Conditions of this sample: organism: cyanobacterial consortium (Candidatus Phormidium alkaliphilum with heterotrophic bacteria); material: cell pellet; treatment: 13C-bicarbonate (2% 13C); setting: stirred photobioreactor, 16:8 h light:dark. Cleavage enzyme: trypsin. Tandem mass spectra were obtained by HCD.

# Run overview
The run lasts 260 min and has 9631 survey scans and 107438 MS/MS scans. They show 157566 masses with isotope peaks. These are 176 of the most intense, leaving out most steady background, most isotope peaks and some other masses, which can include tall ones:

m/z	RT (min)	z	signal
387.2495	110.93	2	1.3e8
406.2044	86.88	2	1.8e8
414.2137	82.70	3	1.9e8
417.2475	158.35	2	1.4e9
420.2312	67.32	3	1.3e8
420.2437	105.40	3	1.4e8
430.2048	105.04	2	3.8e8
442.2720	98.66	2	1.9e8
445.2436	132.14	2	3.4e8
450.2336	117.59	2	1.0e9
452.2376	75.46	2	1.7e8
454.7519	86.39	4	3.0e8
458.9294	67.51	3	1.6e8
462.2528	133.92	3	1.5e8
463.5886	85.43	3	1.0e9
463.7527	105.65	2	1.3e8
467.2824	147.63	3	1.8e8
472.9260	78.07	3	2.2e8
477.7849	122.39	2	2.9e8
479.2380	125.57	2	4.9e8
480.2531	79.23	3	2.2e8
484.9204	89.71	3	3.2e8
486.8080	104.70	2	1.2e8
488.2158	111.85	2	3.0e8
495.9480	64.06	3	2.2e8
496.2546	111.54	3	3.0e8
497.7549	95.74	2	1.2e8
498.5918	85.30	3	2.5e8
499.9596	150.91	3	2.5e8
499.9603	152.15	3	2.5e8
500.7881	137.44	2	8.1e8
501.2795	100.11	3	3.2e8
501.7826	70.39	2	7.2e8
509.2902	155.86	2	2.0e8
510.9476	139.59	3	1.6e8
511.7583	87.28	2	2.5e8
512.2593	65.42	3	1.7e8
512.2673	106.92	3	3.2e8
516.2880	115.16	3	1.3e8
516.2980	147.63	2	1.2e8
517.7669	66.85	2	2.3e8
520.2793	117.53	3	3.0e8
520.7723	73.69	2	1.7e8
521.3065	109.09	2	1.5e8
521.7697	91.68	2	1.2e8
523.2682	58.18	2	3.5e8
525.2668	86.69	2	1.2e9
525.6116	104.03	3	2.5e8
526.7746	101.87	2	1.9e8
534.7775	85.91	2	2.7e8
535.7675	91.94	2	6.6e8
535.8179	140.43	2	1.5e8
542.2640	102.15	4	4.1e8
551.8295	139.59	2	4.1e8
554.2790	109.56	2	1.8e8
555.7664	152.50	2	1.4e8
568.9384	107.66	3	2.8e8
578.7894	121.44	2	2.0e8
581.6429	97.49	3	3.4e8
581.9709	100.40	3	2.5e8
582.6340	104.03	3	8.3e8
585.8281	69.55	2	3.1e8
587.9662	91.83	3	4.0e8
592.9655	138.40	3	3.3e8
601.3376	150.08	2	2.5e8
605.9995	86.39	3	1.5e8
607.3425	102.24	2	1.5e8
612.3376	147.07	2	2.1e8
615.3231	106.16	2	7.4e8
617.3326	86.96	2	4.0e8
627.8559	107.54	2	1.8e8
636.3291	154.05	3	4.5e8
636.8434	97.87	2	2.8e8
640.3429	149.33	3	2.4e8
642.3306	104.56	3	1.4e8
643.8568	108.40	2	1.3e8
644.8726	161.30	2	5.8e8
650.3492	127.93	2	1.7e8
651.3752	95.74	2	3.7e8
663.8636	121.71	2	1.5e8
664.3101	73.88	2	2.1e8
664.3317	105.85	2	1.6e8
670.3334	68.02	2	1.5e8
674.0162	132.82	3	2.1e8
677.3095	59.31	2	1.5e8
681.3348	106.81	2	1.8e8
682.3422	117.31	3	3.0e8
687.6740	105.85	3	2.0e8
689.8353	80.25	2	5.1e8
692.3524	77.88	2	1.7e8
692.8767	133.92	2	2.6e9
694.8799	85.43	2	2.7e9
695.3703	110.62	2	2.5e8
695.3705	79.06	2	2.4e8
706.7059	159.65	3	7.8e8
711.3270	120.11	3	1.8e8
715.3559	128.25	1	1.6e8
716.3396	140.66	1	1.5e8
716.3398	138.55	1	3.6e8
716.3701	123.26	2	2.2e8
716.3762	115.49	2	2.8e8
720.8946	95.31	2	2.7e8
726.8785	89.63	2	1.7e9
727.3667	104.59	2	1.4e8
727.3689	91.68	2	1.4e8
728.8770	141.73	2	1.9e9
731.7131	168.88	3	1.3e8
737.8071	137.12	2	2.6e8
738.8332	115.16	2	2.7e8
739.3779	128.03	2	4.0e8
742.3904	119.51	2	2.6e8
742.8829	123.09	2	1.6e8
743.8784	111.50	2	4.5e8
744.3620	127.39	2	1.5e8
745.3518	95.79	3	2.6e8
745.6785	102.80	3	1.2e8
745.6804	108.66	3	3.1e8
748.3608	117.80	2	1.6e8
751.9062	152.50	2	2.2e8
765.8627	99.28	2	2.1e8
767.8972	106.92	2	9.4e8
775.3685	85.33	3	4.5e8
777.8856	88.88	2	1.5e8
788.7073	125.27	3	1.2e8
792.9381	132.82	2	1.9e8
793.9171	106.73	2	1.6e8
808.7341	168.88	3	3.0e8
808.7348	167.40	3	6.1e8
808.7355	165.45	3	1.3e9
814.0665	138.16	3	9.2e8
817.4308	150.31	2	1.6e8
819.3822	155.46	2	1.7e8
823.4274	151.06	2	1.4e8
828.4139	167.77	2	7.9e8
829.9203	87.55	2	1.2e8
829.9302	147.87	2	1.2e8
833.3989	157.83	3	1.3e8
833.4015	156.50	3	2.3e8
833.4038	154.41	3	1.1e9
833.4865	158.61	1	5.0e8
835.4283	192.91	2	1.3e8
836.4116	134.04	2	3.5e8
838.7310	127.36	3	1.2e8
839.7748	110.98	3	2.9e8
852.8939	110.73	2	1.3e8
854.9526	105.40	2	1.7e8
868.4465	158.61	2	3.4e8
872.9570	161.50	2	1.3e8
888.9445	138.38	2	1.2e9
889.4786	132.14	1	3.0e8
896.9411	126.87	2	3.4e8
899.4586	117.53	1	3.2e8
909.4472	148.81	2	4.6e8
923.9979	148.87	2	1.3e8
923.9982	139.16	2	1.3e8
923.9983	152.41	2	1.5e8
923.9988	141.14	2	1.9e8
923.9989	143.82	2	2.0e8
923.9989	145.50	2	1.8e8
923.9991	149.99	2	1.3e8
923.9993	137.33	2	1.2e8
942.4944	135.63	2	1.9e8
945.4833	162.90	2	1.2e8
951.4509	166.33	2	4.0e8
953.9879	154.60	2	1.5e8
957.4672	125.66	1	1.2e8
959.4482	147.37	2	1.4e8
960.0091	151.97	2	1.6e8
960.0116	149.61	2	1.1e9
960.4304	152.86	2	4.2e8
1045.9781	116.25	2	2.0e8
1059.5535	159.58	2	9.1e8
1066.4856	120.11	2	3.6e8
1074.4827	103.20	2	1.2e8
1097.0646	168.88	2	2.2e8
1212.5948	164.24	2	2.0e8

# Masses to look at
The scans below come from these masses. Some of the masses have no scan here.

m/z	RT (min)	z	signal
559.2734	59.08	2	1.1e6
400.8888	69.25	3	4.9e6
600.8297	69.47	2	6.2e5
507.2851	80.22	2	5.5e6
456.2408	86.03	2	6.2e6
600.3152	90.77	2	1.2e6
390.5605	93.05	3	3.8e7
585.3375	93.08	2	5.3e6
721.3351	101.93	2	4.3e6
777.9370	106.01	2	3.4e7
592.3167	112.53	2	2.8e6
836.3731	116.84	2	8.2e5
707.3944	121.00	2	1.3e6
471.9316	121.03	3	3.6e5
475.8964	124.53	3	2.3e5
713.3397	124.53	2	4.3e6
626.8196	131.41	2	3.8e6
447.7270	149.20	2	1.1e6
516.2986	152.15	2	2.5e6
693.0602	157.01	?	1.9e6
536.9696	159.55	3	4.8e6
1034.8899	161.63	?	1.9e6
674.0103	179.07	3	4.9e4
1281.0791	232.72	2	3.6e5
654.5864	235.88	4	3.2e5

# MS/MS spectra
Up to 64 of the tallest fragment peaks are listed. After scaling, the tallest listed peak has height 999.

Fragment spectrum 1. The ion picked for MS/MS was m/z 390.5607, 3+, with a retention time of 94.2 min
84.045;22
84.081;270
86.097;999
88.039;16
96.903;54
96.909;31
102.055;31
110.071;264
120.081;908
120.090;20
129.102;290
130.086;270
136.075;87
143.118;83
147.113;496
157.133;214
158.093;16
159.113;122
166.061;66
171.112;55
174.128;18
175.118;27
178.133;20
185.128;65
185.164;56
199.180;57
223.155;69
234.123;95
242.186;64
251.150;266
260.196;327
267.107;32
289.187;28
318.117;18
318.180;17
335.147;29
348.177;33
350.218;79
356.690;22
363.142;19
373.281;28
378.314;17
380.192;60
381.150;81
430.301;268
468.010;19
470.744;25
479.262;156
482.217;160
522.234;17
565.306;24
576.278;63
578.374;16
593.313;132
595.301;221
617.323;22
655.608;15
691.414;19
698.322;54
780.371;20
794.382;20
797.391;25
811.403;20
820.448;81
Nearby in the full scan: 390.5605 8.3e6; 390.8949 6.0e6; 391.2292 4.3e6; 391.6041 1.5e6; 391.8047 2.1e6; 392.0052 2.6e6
Match: VLHENFGIIK (99%)
Matched peaks: y1+ at 147.113 | y2+ at 260.196 | y3+ at 373.281 | y4+ at 430.301 | y5++ at 289.187 | y6+ at 691.414 | y7+ at 820.448 | b3+ at 350.218 | b4+ at 479.262 | b7+ at 797.391 | y1-H2O+ at 129.102 | y1-NH3+ at 130.086 | y2-H2O+ at 242.186 | y8-NH3++ at 470.744 | b5-NH3+ at 576.278 | b7-NH3+ at 780.371 | a2+ at 185.164 | internal GI-CO at 143.118 | internal GI at 171.112 | internal LH-CO at 223.155 | internal LH at 251.150 | internal HE at 267.107 | internal FGI at 318.180 | internal HEN-H2O at 363.142 | internal LHE at 380.192 | internal HEN at 381.150 | imm. E-H2O at 84.045 | imm. K-NH3 at 84.081 | imm. L/I at 86.097 | imm. E at 102.055 | imm. H at 110.071 | imm. F at 120.081

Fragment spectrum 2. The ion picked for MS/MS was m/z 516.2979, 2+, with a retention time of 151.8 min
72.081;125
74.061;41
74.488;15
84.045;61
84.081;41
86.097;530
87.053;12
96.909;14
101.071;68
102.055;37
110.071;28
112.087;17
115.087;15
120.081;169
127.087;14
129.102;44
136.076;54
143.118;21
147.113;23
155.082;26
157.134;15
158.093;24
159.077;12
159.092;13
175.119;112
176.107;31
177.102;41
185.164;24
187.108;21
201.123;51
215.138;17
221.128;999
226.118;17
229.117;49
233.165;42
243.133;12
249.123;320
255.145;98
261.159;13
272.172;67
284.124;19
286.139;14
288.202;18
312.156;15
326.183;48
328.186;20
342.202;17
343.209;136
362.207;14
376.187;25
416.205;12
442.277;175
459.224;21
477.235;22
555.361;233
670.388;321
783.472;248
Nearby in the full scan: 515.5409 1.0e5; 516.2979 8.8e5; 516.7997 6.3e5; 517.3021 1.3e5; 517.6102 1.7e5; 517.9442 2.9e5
Match: ATIRIDTNK (95%)
Matched peaks: y1+ at 147.113 | y2+ at 261.159 | y3+ at 362.207 | y4+ at 477.235 | b4+ at 442.277 | b5+ at 555.361 | b6+ at 670.388 | y1-H2O+ at 129.102 | y4-H2O+ at 459.224 | b2-H2O+ at 155.082 | imm. T at 74.061 | imm. K-NH3 at 84.081 | imm. L/I at 86.097 | imm. R-NH3 at 112.087

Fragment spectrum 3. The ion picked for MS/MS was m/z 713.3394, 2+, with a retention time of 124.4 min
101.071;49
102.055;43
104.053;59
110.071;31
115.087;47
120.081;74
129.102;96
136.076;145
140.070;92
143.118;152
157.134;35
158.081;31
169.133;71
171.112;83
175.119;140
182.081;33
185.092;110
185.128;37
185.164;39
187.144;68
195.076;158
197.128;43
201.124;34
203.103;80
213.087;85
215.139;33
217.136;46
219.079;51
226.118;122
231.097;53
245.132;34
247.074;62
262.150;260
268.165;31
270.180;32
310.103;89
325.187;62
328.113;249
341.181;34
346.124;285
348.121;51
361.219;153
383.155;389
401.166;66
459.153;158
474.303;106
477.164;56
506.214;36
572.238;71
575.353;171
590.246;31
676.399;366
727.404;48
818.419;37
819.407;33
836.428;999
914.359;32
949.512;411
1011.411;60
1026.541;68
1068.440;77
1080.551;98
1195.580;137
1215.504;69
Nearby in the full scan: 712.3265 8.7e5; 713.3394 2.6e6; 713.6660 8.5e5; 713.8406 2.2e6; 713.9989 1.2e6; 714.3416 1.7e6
Match: ETDMLC(+57.02)TTLVSR (99%)
Matched peaks: y1+ at 175.119 | y2+ at 262.150 | y3+ at 361.219 | y4+ at 474.303 | y5+ at 575.353 | y6+ at 676.399 | y7+ at 836.428 | y8+ at 949.512 | y9+ at 1080.551 | y10+ at 1195.580 | b2+ at 231.097 | b3+ at 346.124 | b4+ at 477.164 | b5+ at 590.246 | y7-H2O+ at 818.419 | y7-NH3+ at 819.407 | b2-H2O+ at 213.087 | b3-H2O+ at 328.113 | b4-H2O+ at 459.153 | b5-H2O+ at 572.238 | a1+ at 102.055 | a2+ at 203.103 | internal TL-CO at 187.144 | internal TL-H2O at 197.128 | internal TL at 215.139 | internal ML-CO at 217.136 | internal DM-CO at 219.079 | internal ML at 245.132 | internal DM at 247.074 | internal TDM at 348.121 | imm. M at 104.053

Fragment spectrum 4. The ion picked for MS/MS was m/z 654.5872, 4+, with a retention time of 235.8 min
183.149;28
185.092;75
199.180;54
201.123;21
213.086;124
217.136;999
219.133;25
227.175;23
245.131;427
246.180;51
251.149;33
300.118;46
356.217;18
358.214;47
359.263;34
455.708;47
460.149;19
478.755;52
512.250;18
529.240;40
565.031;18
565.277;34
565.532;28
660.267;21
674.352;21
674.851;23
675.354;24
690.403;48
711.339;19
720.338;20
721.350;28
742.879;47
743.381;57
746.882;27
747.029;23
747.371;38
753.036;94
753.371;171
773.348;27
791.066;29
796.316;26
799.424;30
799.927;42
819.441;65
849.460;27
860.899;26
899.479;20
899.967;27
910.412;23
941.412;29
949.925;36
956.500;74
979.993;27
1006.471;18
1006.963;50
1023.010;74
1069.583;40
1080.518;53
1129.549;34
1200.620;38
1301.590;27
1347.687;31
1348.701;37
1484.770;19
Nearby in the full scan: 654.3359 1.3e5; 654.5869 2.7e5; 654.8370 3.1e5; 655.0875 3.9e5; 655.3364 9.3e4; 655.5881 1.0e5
Match: MILPDSC(+57.02)TVLHFMLHETTELVK isolated at M+1 (99%)
Matched peaks: y2+ at 246.180 | y3+ at 359.263 | y6+ at 690.403 | y7+ at 819.441 | y8+ at 956.500 | y8++ at 478.755 | y9+ at 1069.583 | y10+ at 1200.620 | y11+ at 1347.687 | y11++ at 674.352 | y12++ at 742.879 | y13++ at 799.424 | y15++ at 899.479 | y17++ at 1023.010 | y18++ at 1080.518 | y19+++ at 753.036 | y19++++ at 565.031 | b2+ at 245.131 | b3+ at 358.214 | a2+ at 217.136 | internal PD-CO at 185.092 | internal IL-CO at 199.180 | internal TV at 201.123 | internal PD at 213.086 | internal IL at 227.175 | internal LH at 251.149 | internal PDS at 300.118 | internal PDSC(+57.02) at 460.149 | internal PDSC(+57.02)TV at 660.267 | y19++++ isotope at 565.277 | y19++++ 2nd isotope at 565.532 | y11++ isotope at 674.851 | y11++ 2nd isotope at 675.354 | y12++ isotope at 743.381 | y19+++ isotope at 753.371 | y13++ isotope at 799.927 | y11+ isotope at 1348.701

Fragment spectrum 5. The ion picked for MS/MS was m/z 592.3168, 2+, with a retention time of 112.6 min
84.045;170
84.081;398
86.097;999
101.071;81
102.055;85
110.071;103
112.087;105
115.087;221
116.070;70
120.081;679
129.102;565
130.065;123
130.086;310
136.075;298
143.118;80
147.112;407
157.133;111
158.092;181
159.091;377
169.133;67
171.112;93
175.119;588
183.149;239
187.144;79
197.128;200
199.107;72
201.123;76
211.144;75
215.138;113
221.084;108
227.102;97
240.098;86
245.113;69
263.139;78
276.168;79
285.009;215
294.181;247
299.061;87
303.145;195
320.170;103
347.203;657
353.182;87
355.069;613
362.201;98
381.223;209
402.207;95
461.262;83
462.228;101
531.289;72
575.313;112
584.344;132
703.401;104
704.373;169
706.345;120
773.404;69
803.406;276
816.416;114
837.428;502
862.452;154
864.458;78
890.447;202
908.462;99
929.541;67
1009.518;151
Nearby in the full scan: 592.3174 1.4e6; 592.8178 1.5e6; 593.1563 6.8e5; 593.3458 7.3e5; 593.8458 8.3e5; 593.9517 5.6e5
Match: (-17.03)-QLRPMIDATR (99%)
Matched peaks: y1+ at 175.119 | y2+ at 276.168 | y3+ at 347.203 | y4+ at 462.228 | y5+ at 575.313 | y7+ at 803.406 | y7++ at 402.207 | b3+ at 381.223 | b7+ at 837.428 | b8+ at 908.462 | b9+ at 1009.518 | y1-NH3+ at 158.092 | b8-H2O+ at 890.447 | a1+ at 84.045 | a2+ at 197.128 | imm. L/I at 86.097 | imm. Q at 101.071 | imm. R-NH3 at 112.087

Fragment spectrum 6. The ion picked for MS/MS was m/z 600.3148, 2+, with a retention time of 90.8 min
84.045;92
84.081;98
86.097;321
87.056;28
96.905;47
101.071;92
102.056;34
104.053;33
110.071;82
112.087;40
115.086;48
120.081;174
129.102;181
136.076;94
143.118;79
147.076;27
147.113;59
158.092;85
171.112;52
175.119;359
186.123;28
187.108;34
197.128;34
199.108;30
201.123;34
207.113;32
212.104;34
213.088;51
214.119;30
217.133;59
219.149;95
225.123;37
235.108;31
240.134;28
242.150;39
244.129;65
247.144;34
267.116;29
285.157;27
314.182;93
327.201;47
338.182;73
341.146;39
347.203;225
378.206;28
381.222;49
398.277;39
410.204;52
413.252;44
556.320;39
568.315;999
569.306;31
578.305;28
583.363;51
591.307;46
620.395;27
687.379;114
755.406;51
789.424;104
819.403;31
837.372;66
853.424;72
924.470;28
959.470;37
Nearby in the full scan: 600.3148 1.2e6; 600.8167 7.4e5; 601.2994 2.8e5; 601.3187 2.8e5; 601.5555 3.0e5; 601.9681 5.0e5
Compared with scan 5, this peptide measures about 16.00 Da heavier. Recurring here: scan 5's b3+, y1+ and y3+. Moved by the same mass, divided by the ion's charge: scan 5's b7+ to 853.424, y7+ to 819.403, y7++ to 410.204.
Match: (-17.03)-QLRPM(+15.99)IDATR (98%)
Matched peaks: y1+ at 175.119 | y3+ at 347.203 | y7+ at 819.403 | y7++ at 410.204 | b2+ at 225.123 | b3+ at 381.222 | b7+ at 853.424 | y1-NH3+ at 158.092 | y7-CH4SO+ at 755.406 | y7-CH4SO++ at 378.206 | b2-H2O+ at 207.113 | b7-CH4SO+ at 789.424 | a1+ at 84.045 | a2+ at 197.128 | p-CH4SO++ at 568.315 | p-H2O++ at 591.307 | imm. L/I at 86.097 | imm. Q at 101.071 | imm. M at 104.053 | imm. R-NH3 at 112.087

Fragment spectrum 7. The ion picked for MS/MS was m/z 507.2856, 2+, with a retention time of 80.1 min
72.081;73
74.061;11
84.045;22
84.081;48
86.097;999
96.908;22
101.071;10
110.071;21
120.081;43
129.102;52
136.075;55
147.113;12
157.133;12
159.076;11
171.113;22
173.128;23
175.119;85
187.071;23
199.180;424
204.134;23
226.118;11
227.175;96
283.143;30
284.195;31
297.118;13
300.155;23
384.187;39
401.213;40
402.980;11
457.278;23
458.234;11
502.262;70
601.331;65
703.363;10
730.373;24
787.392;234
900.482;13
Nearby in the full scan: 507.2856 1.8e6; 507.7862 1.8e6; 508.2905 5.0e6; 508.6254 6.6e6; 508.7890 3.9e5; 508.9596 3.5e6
Match: ILGEVTPER (99%)
Matched peaks: y1+ at 175.119 | y3+ at 401.213 | y4+ at 502.262 | y5+ at 601.331 | y6+ at 730.373 | y7+ at 787.392 | y8+ at 900.482 | b2+ at 227.175 | b3+ at 284.195 | y3-NH3+ at 384.187 | a2+ at 199.180 | internal GE-CO at 159.076 | internal LG at 171.113 | internal GE at 187.071 | internal LGE at 300.155 | imm. V at 72.081 | imm. T at 74.061 | imm. E-H2O at 84.045 | imm. L/I at 86.097

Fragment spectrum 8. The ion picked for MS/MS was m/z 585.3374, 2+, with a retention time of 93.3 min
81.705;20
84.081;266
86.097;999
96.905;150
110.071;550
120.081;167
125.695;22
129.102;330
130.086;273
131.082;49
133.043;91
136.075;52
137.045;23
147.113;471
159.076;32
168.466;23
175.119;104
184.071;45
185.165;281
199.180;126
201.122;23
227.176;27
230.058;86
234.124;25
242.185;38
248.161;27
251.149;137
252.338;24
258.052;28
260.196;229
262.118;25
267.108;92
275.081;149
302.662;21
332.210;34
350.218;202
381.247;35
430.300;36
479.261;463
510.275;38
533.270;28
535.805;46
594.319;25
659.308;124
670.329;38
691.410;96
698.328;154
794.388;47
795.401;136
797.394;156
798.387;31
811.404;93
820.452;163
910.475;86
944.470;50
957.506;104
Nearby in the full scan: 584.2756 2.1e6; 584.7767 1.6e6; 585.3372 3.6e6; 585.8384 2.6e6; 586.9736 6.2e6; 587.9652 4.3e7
The same neutral mass as scan 1, at another charge. Shared peaks include that scan's b3+, b4+, b7+, y1+, y2+, y4+, y6+ and y7+.
Match: VLHENFGIIK (99%)
Matched peaks: y1+ at 147.113 | y2+ at 260.196 | y4+ at 430.300 | y6+ at 691.410 | y7+ at 820.452 | y8+ at 957.506 | y9++ at 535.805 | b3+ at 350.218 | b4+ at 479.261 | b7+ at 797.394 | b8+ at 910.475 | y1-H2O+ at 129.102 | y1-NH3+ at 130.086 | y2-H2O+ at 242.185 | b3-H2O+ at 332.210 | a2+ at 185.165 | internal II-CO at 199.180 | internal II at 227.176 | internal NF-CO at 234.124 | internal LH at 251.149 | internal NF at 262.118 | internal HE at 267.108 | imm. K-NH3 at 84.081 | imm. L/I at 86.097 | imm. H at 110.071 | imm. F at 120.081

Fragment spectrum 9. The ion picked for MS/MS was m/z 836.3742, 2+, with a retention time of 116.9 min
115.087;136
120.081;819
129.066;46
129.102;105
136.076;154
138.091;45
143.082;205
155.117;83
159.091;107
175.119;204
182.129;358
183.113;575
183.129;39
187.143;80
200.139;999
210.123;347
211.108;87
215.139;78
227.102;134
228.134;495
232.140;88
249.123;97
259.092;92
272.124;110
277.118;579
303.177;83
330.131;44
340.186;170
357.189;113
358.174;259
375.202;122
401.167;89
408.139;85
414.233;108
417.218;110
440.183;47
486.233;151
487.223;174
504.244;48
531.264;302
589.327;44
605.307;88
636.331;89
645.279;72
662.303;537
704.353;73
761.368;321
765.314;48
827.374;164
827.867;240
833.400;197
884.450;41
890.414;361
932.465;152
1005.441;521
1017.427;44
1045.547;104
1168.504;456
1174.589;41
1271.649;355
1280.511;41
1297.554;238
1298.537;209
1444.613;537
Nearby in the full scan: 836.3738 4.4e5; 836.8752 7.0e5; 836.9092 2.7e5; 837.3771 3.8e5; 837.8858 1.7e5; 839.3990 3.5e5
Match: QVFEYDEVMNNQR (99%)
Matched peaks: y1+ at 175.119 | y2+ at 303.177 | y3+ at 417.218 | y4+ at 531.264 | y5+ at 662.303 | y6+ at 761.368 | y7+ at 890.414 | y8+ at 1005.441 | y9+ at 1168.504 | y10+ at 1297.554 | y11+ at 1444.613 | b2+ at 228.134 | b3+ at 375.202 | b4+ at 504.244 | y5-NH3+ at 645.279 | y10-NH3+ at 1280.511 | b2-H2O+ at 210.123 | b2-NH3+ at 211.108 | b3-H2O+ at 357.189 | b3-NH3+ at 358.174 | b4-H2O+ at 486.233 | b4-NH3+ at 487.223 | b6-NH3+ at 765.314 | a2+ at 200.139 | p-H2O++ at 827.374 | p-NH3++ at 827.867 | internal FE-CO at 249.123 | internal FE at 277.118 | internal EYD at 408.139 | internal FEY at 440.183 | imm. F at 120.081 | imm. Y at 136.076

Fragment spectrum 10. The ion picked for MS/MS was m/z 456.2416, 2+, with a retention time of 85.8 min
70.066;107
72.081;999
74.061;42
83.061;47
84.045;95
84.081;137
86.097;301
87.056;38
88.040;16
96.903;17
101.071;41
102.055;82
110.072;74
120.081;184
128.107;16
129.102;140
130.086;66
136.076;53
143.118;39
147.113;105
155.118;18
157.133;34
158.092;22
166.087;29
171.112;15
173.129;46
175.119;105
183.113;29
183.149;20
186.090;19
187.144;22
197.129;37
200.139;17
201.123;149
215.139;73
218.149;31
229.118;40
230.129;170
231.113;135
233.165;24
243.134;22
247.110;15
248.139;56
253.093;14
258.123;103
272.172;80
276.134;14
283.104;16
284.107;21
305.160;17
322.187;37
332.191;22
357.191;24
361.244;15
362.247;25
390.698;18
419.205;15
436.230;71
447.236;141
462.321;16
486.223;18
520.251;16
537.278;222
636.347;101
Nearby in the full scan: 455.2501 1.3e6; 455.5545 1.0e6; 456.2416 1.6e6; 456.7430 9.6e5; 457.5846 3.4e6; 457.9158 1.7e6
Match: QFVTNFR (99%)
Matched peaks: y1+ at 175.119 | y2+ at 322.187 | y3+ at 436.230 | y4+ at 537.278 | y5+ at 636.347 | b2+ at 276.134 | y1-NH3+ at 158.092 | y2-NH3+ at 305.160 | y3-NH3+ at 419.205 | y4-NH3+ at 520.251 | b2-H2O+ at 258.123 | b3-H2O+ at 357.191 | a1+ at 101.071 | a2+ at 248.139 | p-H2O++ at 447.236 | internal VT-CO at 173.129 | internal VT-H2O at 183.113 | internal VT at 201.123 | imm. V at 72.081 | imm. T at 74.061 | imm. Q-NH3 at 84.045 | imm. N at 87.056 | imm. F at 120.081

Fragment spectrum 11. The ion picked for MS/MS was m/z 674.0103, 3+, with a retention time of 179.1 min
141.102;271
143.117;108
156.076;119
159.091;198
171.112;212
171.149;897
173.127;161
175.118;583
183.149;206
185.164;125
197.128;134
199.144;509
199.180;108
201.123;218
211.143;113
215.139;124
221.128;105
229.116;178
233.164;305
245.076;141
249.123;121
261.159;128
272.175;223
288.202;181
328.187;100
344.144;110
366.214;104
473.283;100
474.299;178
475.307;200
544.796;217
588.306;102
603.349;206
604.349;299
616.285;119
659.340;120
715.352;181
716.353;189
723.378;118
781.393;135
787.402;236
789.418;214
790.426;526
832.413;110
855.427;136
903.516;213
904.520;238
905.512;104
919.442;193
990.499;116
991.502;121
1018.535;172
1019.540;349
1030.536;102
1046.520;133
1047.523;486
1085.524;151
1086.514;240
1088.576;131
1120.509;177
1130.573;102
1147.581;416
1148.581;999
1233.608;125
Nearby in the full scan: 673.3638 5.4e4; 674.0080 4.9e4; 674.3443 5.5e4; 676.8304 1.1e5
Match: RSGWEVFQEIQADANLR isolated at M+1 (85%)
Matched peaks: y1+ at 175.118 | y2+ at 288.202 | y4+ at 473.283 | y5+ at 588.306 | y6+ at 659.340 | y7+ at 787.402 | b5+ at 616.285 | b6+ at 715.352 | b12++ at 716.353 | imm. W at 159.091

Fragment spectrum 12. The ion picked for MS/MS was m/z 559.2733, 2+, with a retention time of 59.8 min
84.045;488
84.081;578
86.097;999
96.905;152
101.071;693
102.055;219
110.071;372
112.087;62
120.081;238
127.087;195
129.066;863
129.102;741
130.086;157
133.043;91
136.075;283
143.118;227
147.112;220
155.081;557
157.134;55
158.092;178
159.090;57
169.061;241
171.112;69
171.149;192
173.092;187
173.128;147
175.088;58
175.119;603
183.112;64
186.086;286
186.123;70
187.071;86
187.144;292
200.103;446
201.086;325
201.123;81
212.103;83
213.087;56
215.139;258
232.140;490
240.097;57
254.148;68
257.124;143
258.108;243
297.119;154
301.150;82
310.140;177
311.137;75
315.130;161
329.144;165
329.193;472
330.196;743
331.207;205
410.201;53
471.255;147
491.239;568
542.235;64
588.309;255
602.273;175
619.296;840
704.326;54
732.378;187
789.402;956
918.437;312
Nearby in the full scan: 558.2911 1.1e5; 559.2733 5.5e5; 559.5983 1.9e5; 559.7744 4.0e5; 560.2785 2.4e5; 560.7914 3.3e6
Match: AGAEGIQC(+57.02)VGR (99%)
Matched peaks: y1+ at 175.119 | y2+ at 232.140 | y3+ at 331.207 | y4+ at 491.239 | y5+ at 619.296 | y6+ at 732.378 | y7+ at 789.402 | y8+ at 918.437 | b2+ at 129.066 | b3+ at 200.103 | b4+ at 329.144 | y1-NH3+ at 158.092 | y5-NH3+ at 602.273 | b4-H2O+ at 311.137 | a2+ at 101.071 | a4+ at 301.150 | internal GI-CO at 143.118 | internal EG-H2O at 169.061 | internal GI at 171.112 | internal AE-CO at 173.092 | internal EG at 187.071 | internal AE at 201.086 | internal GAE-H2O at 240.097 | internal GAE at 258.108 | internal GAEG at 315.130 | imm. E-H2O at 84.045 | imm. L/I at 86.097 | imm. E at 102.055 | imm. R-NH3 at 112.087 | imm. C(cam) at 133.043

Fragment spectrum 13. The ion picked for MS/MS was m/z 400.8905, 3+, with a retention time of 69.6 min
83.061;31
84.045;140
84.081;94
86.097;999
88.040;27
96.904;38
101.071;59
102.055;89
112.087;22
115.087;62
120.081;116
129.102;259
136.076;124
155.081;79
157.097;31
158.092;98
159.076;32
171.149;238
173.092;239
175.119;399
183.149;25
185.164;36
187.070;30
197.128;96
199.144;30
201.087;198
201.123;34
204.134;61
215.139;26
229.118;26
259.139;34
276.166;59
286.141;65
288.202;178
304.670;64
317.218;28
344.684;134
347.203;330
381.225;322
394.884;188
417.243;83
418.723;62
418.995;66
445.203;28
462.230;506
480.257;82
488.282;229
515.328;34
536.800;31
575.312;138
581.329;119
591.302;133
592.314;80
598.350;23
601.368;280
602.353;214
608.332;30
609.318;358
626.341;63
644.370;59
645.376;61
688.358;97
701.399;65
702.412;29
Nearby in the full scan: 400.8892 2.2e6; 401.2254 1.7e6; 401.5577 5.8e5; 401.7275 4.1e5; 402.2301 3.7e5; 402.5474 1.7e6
Against scan 5, this peptide measures about 17.03 Da heavier. Shared peaks include scan 5's y1+, y2+, y3+, y4+ and y5+.
Match: QLRPMIDATR (99%)
Matched peaks: y1+ at 175.119 | y2+ at 276.166 | y3+ at 347.203 | y4+ at 462.230 | y5+ at 575.312 | y8++ at 480.257 | y9++ at 536.800 | b5+ at 626.341 | y1-NH3+ at 158.092 | y2-NH3+ at 259.139 | y4-NH3+ at 445.203 | b3-NH3+ at 381.225 | b5-H2O+ at 608.332 | b5-NH3+ at 609.318 | b5-H2O++ at 304.670 | b7-H2O++ at 418.723 | a1+ at 101.071 | a5+ at 598.350 | p-H2O+++ at 394.884 | internal AT-H2O at 155.081 | internal DA-CO at 159.076 | internal AT at 173.092 | internal DA at 187.070 | internal ID-CO at 201.123 | internal ID at 229.118 | imm. Q-NH3 at 84.045 | imm. L/I at 86.097 | imm. D at 88.040 | imm. R-NH3 at 112.087

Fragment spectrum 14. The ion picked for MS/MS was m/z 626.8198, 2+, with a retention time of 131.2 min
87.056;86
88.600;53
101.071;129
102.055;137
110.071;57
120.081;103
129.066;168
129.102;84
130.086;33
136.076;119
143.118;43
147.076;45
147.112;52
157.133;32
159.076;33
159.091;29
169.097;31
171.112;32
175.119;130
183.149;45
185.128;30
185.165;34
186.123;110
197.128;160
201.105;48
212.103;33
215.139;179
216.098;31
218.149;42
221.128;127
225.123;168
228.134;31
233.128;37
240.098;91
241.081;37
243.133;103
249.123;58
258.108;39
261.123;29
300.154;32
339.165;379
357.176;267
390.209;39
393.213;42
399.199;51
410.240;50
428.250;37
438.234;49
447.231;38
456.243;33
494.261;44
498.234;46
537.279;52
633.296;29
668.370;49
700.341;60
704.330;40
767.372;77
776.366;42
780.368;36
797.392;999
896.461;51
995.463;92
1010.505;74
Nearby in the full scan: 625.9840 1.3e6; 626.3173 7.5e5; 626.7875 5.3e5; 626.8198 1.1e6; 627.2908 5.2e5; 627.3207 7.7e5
Match: ELNVPYFSQR (99%)
Matched peaks: y1+ at 175.119 | y3+ at 390.209 | y4+ at 537.279 | y5+ at 700.341 | y6+ at 797.392 | y6++ at 399.199 | y7+ at 896.461 | y8+ at 1010.505 | b2+ at 243.133 | b3+ at 357.176 | b4+ at 456.243 | y6-NH3+ at 780.368 | b2-H2O+ at 225.123 | b3-H2O+ at 339.165 | b4-H2O+ at 438.234 | a1+ at 102.055 | a2+ at 215.139 | a4+ at 428.250 | internal VP at 197.128 | internal SQ at 216.098 | internal LN at 228.134 | internal PY-CO at 233.128 | internal PY at 261.123 | imm. N at 87.056 | imm. Q at 101.071 | imm. F at 120.081 | imm. Y at 136.076

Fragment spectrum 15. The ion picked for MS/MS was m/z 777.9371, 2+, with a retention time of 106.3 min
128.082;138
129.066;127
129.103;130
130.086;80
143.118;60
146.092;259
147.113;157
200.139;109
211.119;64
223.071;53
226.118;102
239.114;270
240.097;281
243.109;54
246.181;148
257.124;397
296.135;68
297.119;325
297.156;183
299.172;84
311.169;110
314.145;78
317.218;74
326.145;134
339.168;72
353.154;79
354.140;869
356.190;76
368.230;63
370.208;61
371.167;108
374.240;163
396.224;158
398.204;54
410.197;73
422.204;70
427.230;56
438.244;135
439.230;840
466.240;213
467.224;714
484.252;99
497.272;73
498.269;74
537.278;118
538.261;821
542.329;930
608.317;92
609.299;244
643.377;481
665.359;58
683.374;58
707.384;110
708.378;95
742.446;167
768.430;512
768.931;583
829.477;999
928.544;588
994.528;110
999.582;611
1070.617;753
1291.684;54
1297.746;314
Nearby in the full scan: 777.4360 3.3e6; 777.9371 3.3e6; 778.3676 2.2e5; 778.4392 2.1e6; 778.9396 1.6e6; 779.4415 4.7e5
Match: EQGGIAAVSVTPAGAVK (90%)
Matched peaks: y1+ at 147.113 | y2+ at 246.181 | y3+ at 317.218 | y4+ at 374.240 | y6+ at 542.329 | y7+ at 643.377 | y8+ at 742.446 | y9+ at 829.477 | y10+ at 928.544 | y11+ at 999.582 | y12+ at 1070.617 | y15+ at 1297.746 | y1-H2O+ at 129.103 | y1-NH3+ at 130.086 | b2-H2O+ at 240.097 | b3-H2O+ at 297.119 | b4-H2O+ at 354.140 | b5-H2O+ at 467.224 | b6-H2O+ at 538.261 | b7-H2O+ at 609.299 | internal AG at 129.066 | internal PAG at 226.118 | internal QGG at 243.109 | internal PAGA at 297.156 | internal GGIA at 299.172 | internal QGGI at 356.190 | internal PAGAV at 396.224

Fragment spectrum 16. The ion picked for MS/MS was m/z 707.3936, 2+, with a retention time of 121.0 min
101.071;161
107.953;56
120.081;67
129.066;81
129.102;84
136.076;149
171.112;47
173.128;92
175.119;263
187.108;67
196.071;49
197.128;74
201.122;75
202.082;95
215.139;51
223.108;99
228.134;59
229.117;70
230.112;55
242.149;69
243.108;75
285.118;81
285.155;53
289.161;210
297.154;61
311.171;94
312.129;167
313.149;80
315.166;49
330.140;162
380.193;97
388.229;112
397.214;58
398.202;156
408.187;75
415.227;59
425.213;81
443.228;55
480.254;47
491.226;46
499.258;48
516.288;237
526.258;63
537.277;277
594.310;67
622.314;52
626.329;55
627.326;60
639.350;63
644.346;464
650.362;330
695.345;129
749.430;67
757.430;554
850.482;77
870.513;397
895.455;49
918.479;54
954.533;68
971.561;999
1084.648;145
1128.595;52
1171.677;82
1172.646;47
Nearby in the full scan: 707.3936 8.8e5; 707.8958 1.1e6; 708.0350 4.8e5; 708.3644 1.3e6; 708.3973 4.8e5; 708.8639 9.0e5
Match: GANSLTLLQQVNR (99%)
Matched peaks: y1+ at 175.119 | y2+ at 289.161 | y3+ at 388.229 | y4+ at 516.288 | y5+ at 644.346 | y6+ at 757.430 | y7+ at 870.513 | y8+ at 971.561 | y9+ at 1084.648 | y10+ at 1171.677 | b2+ at 129.066 | b3+ at 243.108 | b4+ at 330.140 | b5+ at 443.228 | y4-NH3+ at 499.258 | y8-NH3+ at 954.533 | b4-H2O+ at 312.129 | b5-H2O+ at 425.213 | b6-H2O+ at 526.258 | b7-H2O+ at 639.350 | a2+ at 101.071 | a5+ at 415.227 | internal SL-CO at 173.128 | internal LT-H2O at 197.128 | internal SL at 201.122 | internal NS at 202.082 | internal LT at 215.139 | internal QV at 228.134 | internal LQ at 242.149 | internal NSL-H2O at 297.154 | internal NSL at 315.166

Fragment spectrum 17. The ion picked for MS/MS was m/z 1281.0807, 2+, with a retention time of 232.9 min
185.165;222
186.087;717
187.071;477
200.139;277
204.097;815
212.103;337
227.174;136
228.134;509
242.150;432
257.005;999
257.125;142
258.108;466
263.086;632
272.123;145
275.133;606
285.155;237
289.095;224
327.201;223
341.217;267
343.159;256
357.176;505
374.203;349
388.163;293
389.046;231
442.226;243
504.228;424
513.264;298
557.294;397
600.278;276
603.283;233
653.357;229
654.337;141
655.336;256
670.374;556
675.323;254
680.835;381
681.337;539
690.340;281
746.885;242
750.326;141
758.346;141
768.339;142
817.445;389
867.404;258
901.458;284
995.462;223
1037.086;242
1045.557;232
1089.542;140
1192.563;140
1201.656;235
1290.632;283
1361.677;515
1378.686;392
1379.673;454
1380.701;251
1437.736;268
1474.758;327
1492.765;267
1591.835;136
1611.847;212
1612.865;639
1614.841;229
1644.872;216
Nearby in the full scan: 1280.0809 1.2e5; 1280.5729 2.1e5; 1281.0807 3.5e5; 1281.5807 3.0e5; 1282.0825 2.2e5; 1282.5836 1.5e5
Match: MVTYC(+57.02)LVAGGTGPMDEYLVAGIDE (60%)
Matched peaks: y2+ at 263.086 | y5+ at 504.228 | b6+ at 768.339 | b7+ at 867.404 | b9+ at 995.462 | b6-H2O+ at 750.326

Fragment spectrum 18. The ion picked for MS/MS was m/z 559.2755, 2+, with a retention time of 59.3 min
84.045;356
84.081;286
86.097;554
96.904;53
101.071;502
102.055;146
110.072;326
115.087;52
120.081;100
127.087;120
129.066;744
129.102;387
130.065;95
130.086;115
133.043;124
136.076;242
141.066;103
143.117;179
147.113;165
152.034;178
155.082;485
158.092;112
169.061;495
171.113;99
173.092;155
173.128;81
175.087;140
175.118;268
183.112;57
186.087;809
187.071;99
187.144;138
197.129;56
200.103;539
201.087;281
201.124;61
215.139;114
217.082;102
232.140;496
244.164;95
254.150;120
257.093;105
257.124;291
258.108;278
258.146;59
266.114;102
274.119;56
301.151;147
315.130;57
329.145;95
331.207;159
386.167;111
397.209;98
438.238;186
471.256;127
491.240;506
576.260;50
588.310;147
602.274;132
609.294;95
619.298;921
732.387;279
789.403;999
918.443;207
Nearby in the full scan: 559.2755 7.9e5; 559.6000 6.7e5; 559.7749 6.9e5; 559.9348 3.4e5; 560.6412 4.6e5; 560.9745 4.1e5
Same precursor as scan 12. Recurring here: that scan's y1+, y2+, y3+, y4+, y5+, y6+, y7+ and y8+.
Match: AGAEGIQC(+57.02)VGR (99%)
Matched peaks: y1+ at 175.118 | y2+ at 232.140 | y3+ at 331.207 | y4+ at 491.240 | y5+ at 619.298 | y6+ at 732.387 | y7+ at 789.403 | y8+ at 918.443 | b2+ at 129.066 | b3+ at 200.103 | b4+ at 329.145 | b5+ at 386.167 | y1-NH3+ at 158.092 | y5-NH3+ at 602.274 | b7-H2O+ at 609.294 | a2+ at 101.071 | a4+ at 301.151 | internal GI-CO at 143.117 | internal EG-H2O at 169.061 | internal GI at 171.113 | internal AE-CO at 173.092 | internal EG at 187.071 | internal AE at 201.087 | internal GAE at 258.108 | internal GAEG at 315.130 | imm. E-H2O at 84.045 | imm. L/I at 86.097 | imm. E at 102.055 | imm. C(cam) at 133.043

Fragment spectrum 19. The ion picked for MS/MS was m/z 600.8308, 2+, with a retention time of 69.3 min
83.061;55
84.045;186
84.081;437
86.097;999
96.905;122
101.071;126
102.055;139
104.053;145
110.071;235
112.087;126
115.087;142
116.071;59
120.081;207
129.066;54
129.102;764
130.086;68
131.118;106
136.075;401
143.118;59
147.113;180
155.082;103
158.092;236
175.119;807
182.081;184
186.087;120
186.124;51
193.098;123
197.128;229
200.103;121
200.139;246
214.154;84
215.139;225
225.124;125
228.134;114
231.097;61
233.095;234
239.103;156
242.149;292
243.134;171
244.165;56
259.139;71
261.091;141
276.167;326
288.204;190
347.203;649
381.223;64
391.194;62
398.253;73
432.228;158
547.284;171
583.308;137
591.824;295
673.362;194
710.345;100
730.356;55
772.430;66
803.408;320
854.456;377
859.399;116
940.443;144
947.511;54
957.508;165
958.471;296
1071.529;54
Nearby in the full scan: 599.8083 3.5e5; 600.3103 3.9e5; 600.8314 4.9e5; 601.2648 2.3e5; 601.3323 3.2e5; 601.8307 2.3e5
The same neutral mass as scan 13, at another charge and at about the same time. Shared peaks include that scan's y1+, y2+ and y3+.
Match: QLRPMIDATR (99%)
Matched peaks: y1+ at 175.119 | y2+ at 276.167 | y3+ at 347.203 | y7+ at 803.408 | b2+ at 242.149 | b3+ at 398.253 | b7+ at 854.456 | y1-NH3+ at 158.092 | y2-NH3+ at 259.139 | b2-NH3+ at 225.124 | b3-NH3+ at 381.223 | a1+ at 101.071 | a2+ at 214.154 | p-H2O++ at 591.824 | imm. Q-NH3 at 84.045 | imm. L/I at 86.097 | imm. M at 104.053 | imm. R-NH3 at 112.087

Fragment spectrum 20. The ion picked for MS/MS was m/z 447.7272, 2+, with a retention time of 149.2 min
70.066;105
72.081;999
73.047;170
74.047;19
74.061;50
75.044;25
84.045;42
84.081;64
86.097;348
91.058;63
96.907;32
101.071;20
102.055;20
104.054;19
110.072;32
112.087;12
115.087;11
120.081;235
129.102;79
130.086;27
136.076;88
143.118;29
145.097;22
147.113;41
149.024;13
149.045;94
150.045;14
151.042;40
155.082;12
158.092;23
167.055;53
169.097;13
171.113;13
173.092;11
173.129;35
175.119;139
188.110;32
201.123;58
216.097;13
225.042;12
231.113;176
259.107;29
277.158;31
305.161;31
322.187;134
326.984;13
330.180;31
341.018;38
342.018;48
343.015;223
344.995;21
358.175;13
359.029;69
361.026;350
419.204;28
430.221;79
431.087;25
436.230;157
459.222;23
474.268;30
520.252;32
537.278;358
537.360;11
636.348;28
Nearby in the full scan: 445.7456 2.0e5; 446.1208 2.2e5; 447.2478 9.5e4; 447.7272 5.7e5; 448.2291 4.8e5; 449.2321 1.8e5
Against scan 10, the neutral mass is about 17.03 Da lighter. The peaks in common include scan 10's y1+, y2+, y3+, y4+ and y5+. Moved by the same mass: that scan's b2+ to 259.107.
Match: (-17.03)-QFVTNFR (99%)
Matched peaks: y1+ at 175.119 | y2+ at 322.187 | y3+ at 436.230 | y4+ at 537.278 | y5+ at 636.348 | b2+ at 259.107 | b3+ at 358.175 | b4+ at 459.222 | y1-NH3+ at 158.092 | y2-NH3+ at 305.161 | y3-NH3+ at 419.204 | y4-NH3+ at 520.252 | a1+ at 84.045 | a2+ at 231.113 | a3+ at 330.180 | internal VT-CO at 173.129 | internal VT at 201.123 | internal TN at 216.097 | imm. V at 72.081 | imm. T at 74.061 | imm. Q at 101.071 | imm. R-NH3 at 112.087 | imm. F at 120.081

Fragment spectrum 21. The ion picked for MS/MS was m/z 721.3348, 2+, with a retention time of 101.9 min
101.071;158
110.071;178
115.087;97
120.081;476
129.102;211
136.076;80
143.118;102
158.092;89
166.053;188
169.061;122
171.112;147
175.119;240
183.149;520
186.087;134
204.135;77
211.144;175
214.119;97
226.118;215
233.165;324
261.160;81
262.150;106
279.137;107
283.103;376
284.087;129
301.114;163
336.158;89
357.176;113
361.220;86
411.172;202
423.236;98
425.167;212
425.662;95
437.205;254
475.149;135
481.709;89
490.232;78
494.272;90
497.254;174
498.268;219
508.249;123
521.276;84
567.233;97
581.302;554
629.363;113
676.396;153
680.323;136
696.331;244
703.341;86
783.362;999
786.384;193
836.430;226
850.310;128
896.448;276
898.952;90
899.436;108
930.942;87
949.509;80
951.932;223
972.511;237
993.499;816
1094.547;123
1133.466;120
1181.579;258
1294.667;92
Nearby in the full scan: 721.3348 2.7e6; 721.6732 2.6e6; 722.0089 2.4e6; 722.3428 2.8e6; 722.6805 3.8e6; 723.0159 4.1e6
Relative to scan 3, the neutral mass is about 15.99 Da heavier. The peaks in common include scan 3's y1+, y2+, y3+, y6+, y7+ and y8+.
Match: ETDM(+15.99)LC(+57.02)TTLVSR (90%)
Matched peaks: y1+ at 175.119 | y2+ at 262.150 | y3+ at 361.220 | y6+ at 676.396 | y7+ at 836.430 | y8+ at 949.509 | y1-NH3+ at 158.092 | b4-H2O+ at 475.149

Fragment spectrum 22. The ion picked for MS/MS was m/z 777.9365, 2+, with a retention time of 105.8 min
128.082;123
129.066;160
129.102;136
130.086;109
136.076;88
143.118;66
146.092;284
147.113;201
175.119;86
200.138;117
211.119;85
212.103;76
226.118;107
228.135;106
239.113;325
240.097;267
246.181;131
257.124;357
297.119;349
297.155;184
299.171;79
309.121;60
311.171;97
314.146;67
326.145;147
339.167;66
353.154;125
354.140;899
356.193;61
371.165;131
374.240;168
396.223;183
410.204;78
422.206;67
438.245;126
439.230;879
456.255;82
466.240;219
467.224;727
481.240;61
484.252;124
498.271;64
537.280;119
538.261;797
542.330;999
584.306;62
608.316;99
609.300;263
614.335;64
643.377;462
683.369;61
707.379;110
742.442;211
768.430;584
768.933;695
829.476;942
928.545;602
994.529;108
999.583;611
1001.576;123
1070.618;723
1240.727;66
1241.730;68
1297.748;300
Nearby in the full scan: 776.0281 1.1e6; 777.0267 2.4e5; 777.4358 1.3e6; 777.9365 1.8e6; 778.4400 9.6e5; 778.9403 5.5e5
The same precursor as scan 15. Shared peaks include that scan's y6+, y7+, y8+, y9+, y10+, y11+, y12+ and y15+.
Match: EQGGIAAVSVTPAGAVK (90%)
Matched peaks: y1+ at 147.113 | y2+ at 246.181 | y4+ at 374.240 | y6+ at 542.330 | y7+ at 643.377 | y8+ at 742.442 | y9+ at 829.476 | y10+ at 928.545 | y11+ at 999.583 | y12+ at 1070.618 | y14+ at 1240.727 | y15+ at 1297.748 | y1-H2O+ at 129.102 | y1-NH3+ at 130.086 | b2-H2O+ at 240.097 | b3-H2O+ at 297.119 | b4-H2O+ at 354.140 | b5-H2O+ at 467.224 | b6-H2O+ at 538.261 | b7-H2O+ at 609.300 | internal AG at 129.066 | internal PAG at 226.118 | internal GGI at 228.135 | internal PAGA at 297.155 | internal GGIA at 299.171 | internal QGGI at 356.193 | internal PAGAV at 396.223 | y14+ isotope at 1241.730

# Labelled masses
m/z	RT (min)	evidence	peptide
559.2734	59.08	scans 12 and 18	AGAEGIQC(+57.02)VGR
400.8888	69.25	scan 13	QLRPMIDATR
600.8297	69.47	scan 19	QLRPMIDATR
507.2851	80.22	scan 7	ILGEVTPER
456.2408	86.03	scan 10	QFVTNFR
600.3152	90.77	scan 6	(-17.03)-QLRPM(+15.99)IDATR
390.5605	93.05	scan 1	VLHENFGIIK
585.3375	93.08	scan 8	VLHENFGIIK
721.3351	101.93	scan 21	ETDM(+15.99)LC(+57.02)TTLVSR
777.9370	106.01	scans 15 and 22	EQGGIAAVSVTPAGAVK
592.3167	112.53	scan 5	(-17.03)-QLRPMIDATR
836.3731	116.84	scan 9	QVFEYDEVMNNQR
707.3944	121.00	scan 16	GANSLTLLQQVNR
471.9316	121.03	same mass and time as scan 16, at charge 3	GANSLTLLQQVNR
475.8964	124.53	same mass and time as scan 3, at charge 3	ETDMLC(+57.02)TTLVSR
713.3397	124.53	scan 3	ETDMLC(+57.02)TTLVSR
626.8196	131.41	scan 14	ELNVPYFSQR
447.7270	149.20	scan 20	(-17.03)-QFVTNFR
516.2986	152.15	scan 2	ATIRIDTNK
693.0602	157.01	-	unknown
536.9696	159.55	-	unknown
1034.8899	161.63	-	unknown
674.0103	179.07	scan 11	RSGWEVFQEIQADANLR isolated at M+1
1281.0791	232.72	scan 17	MVTYC(+57.02)LVAGGTGPMDEYLVAGIDE (uncertain)
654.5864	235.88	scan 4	MILPDSC(+57.02)TVLHFMLHETTELVK isolated at M+1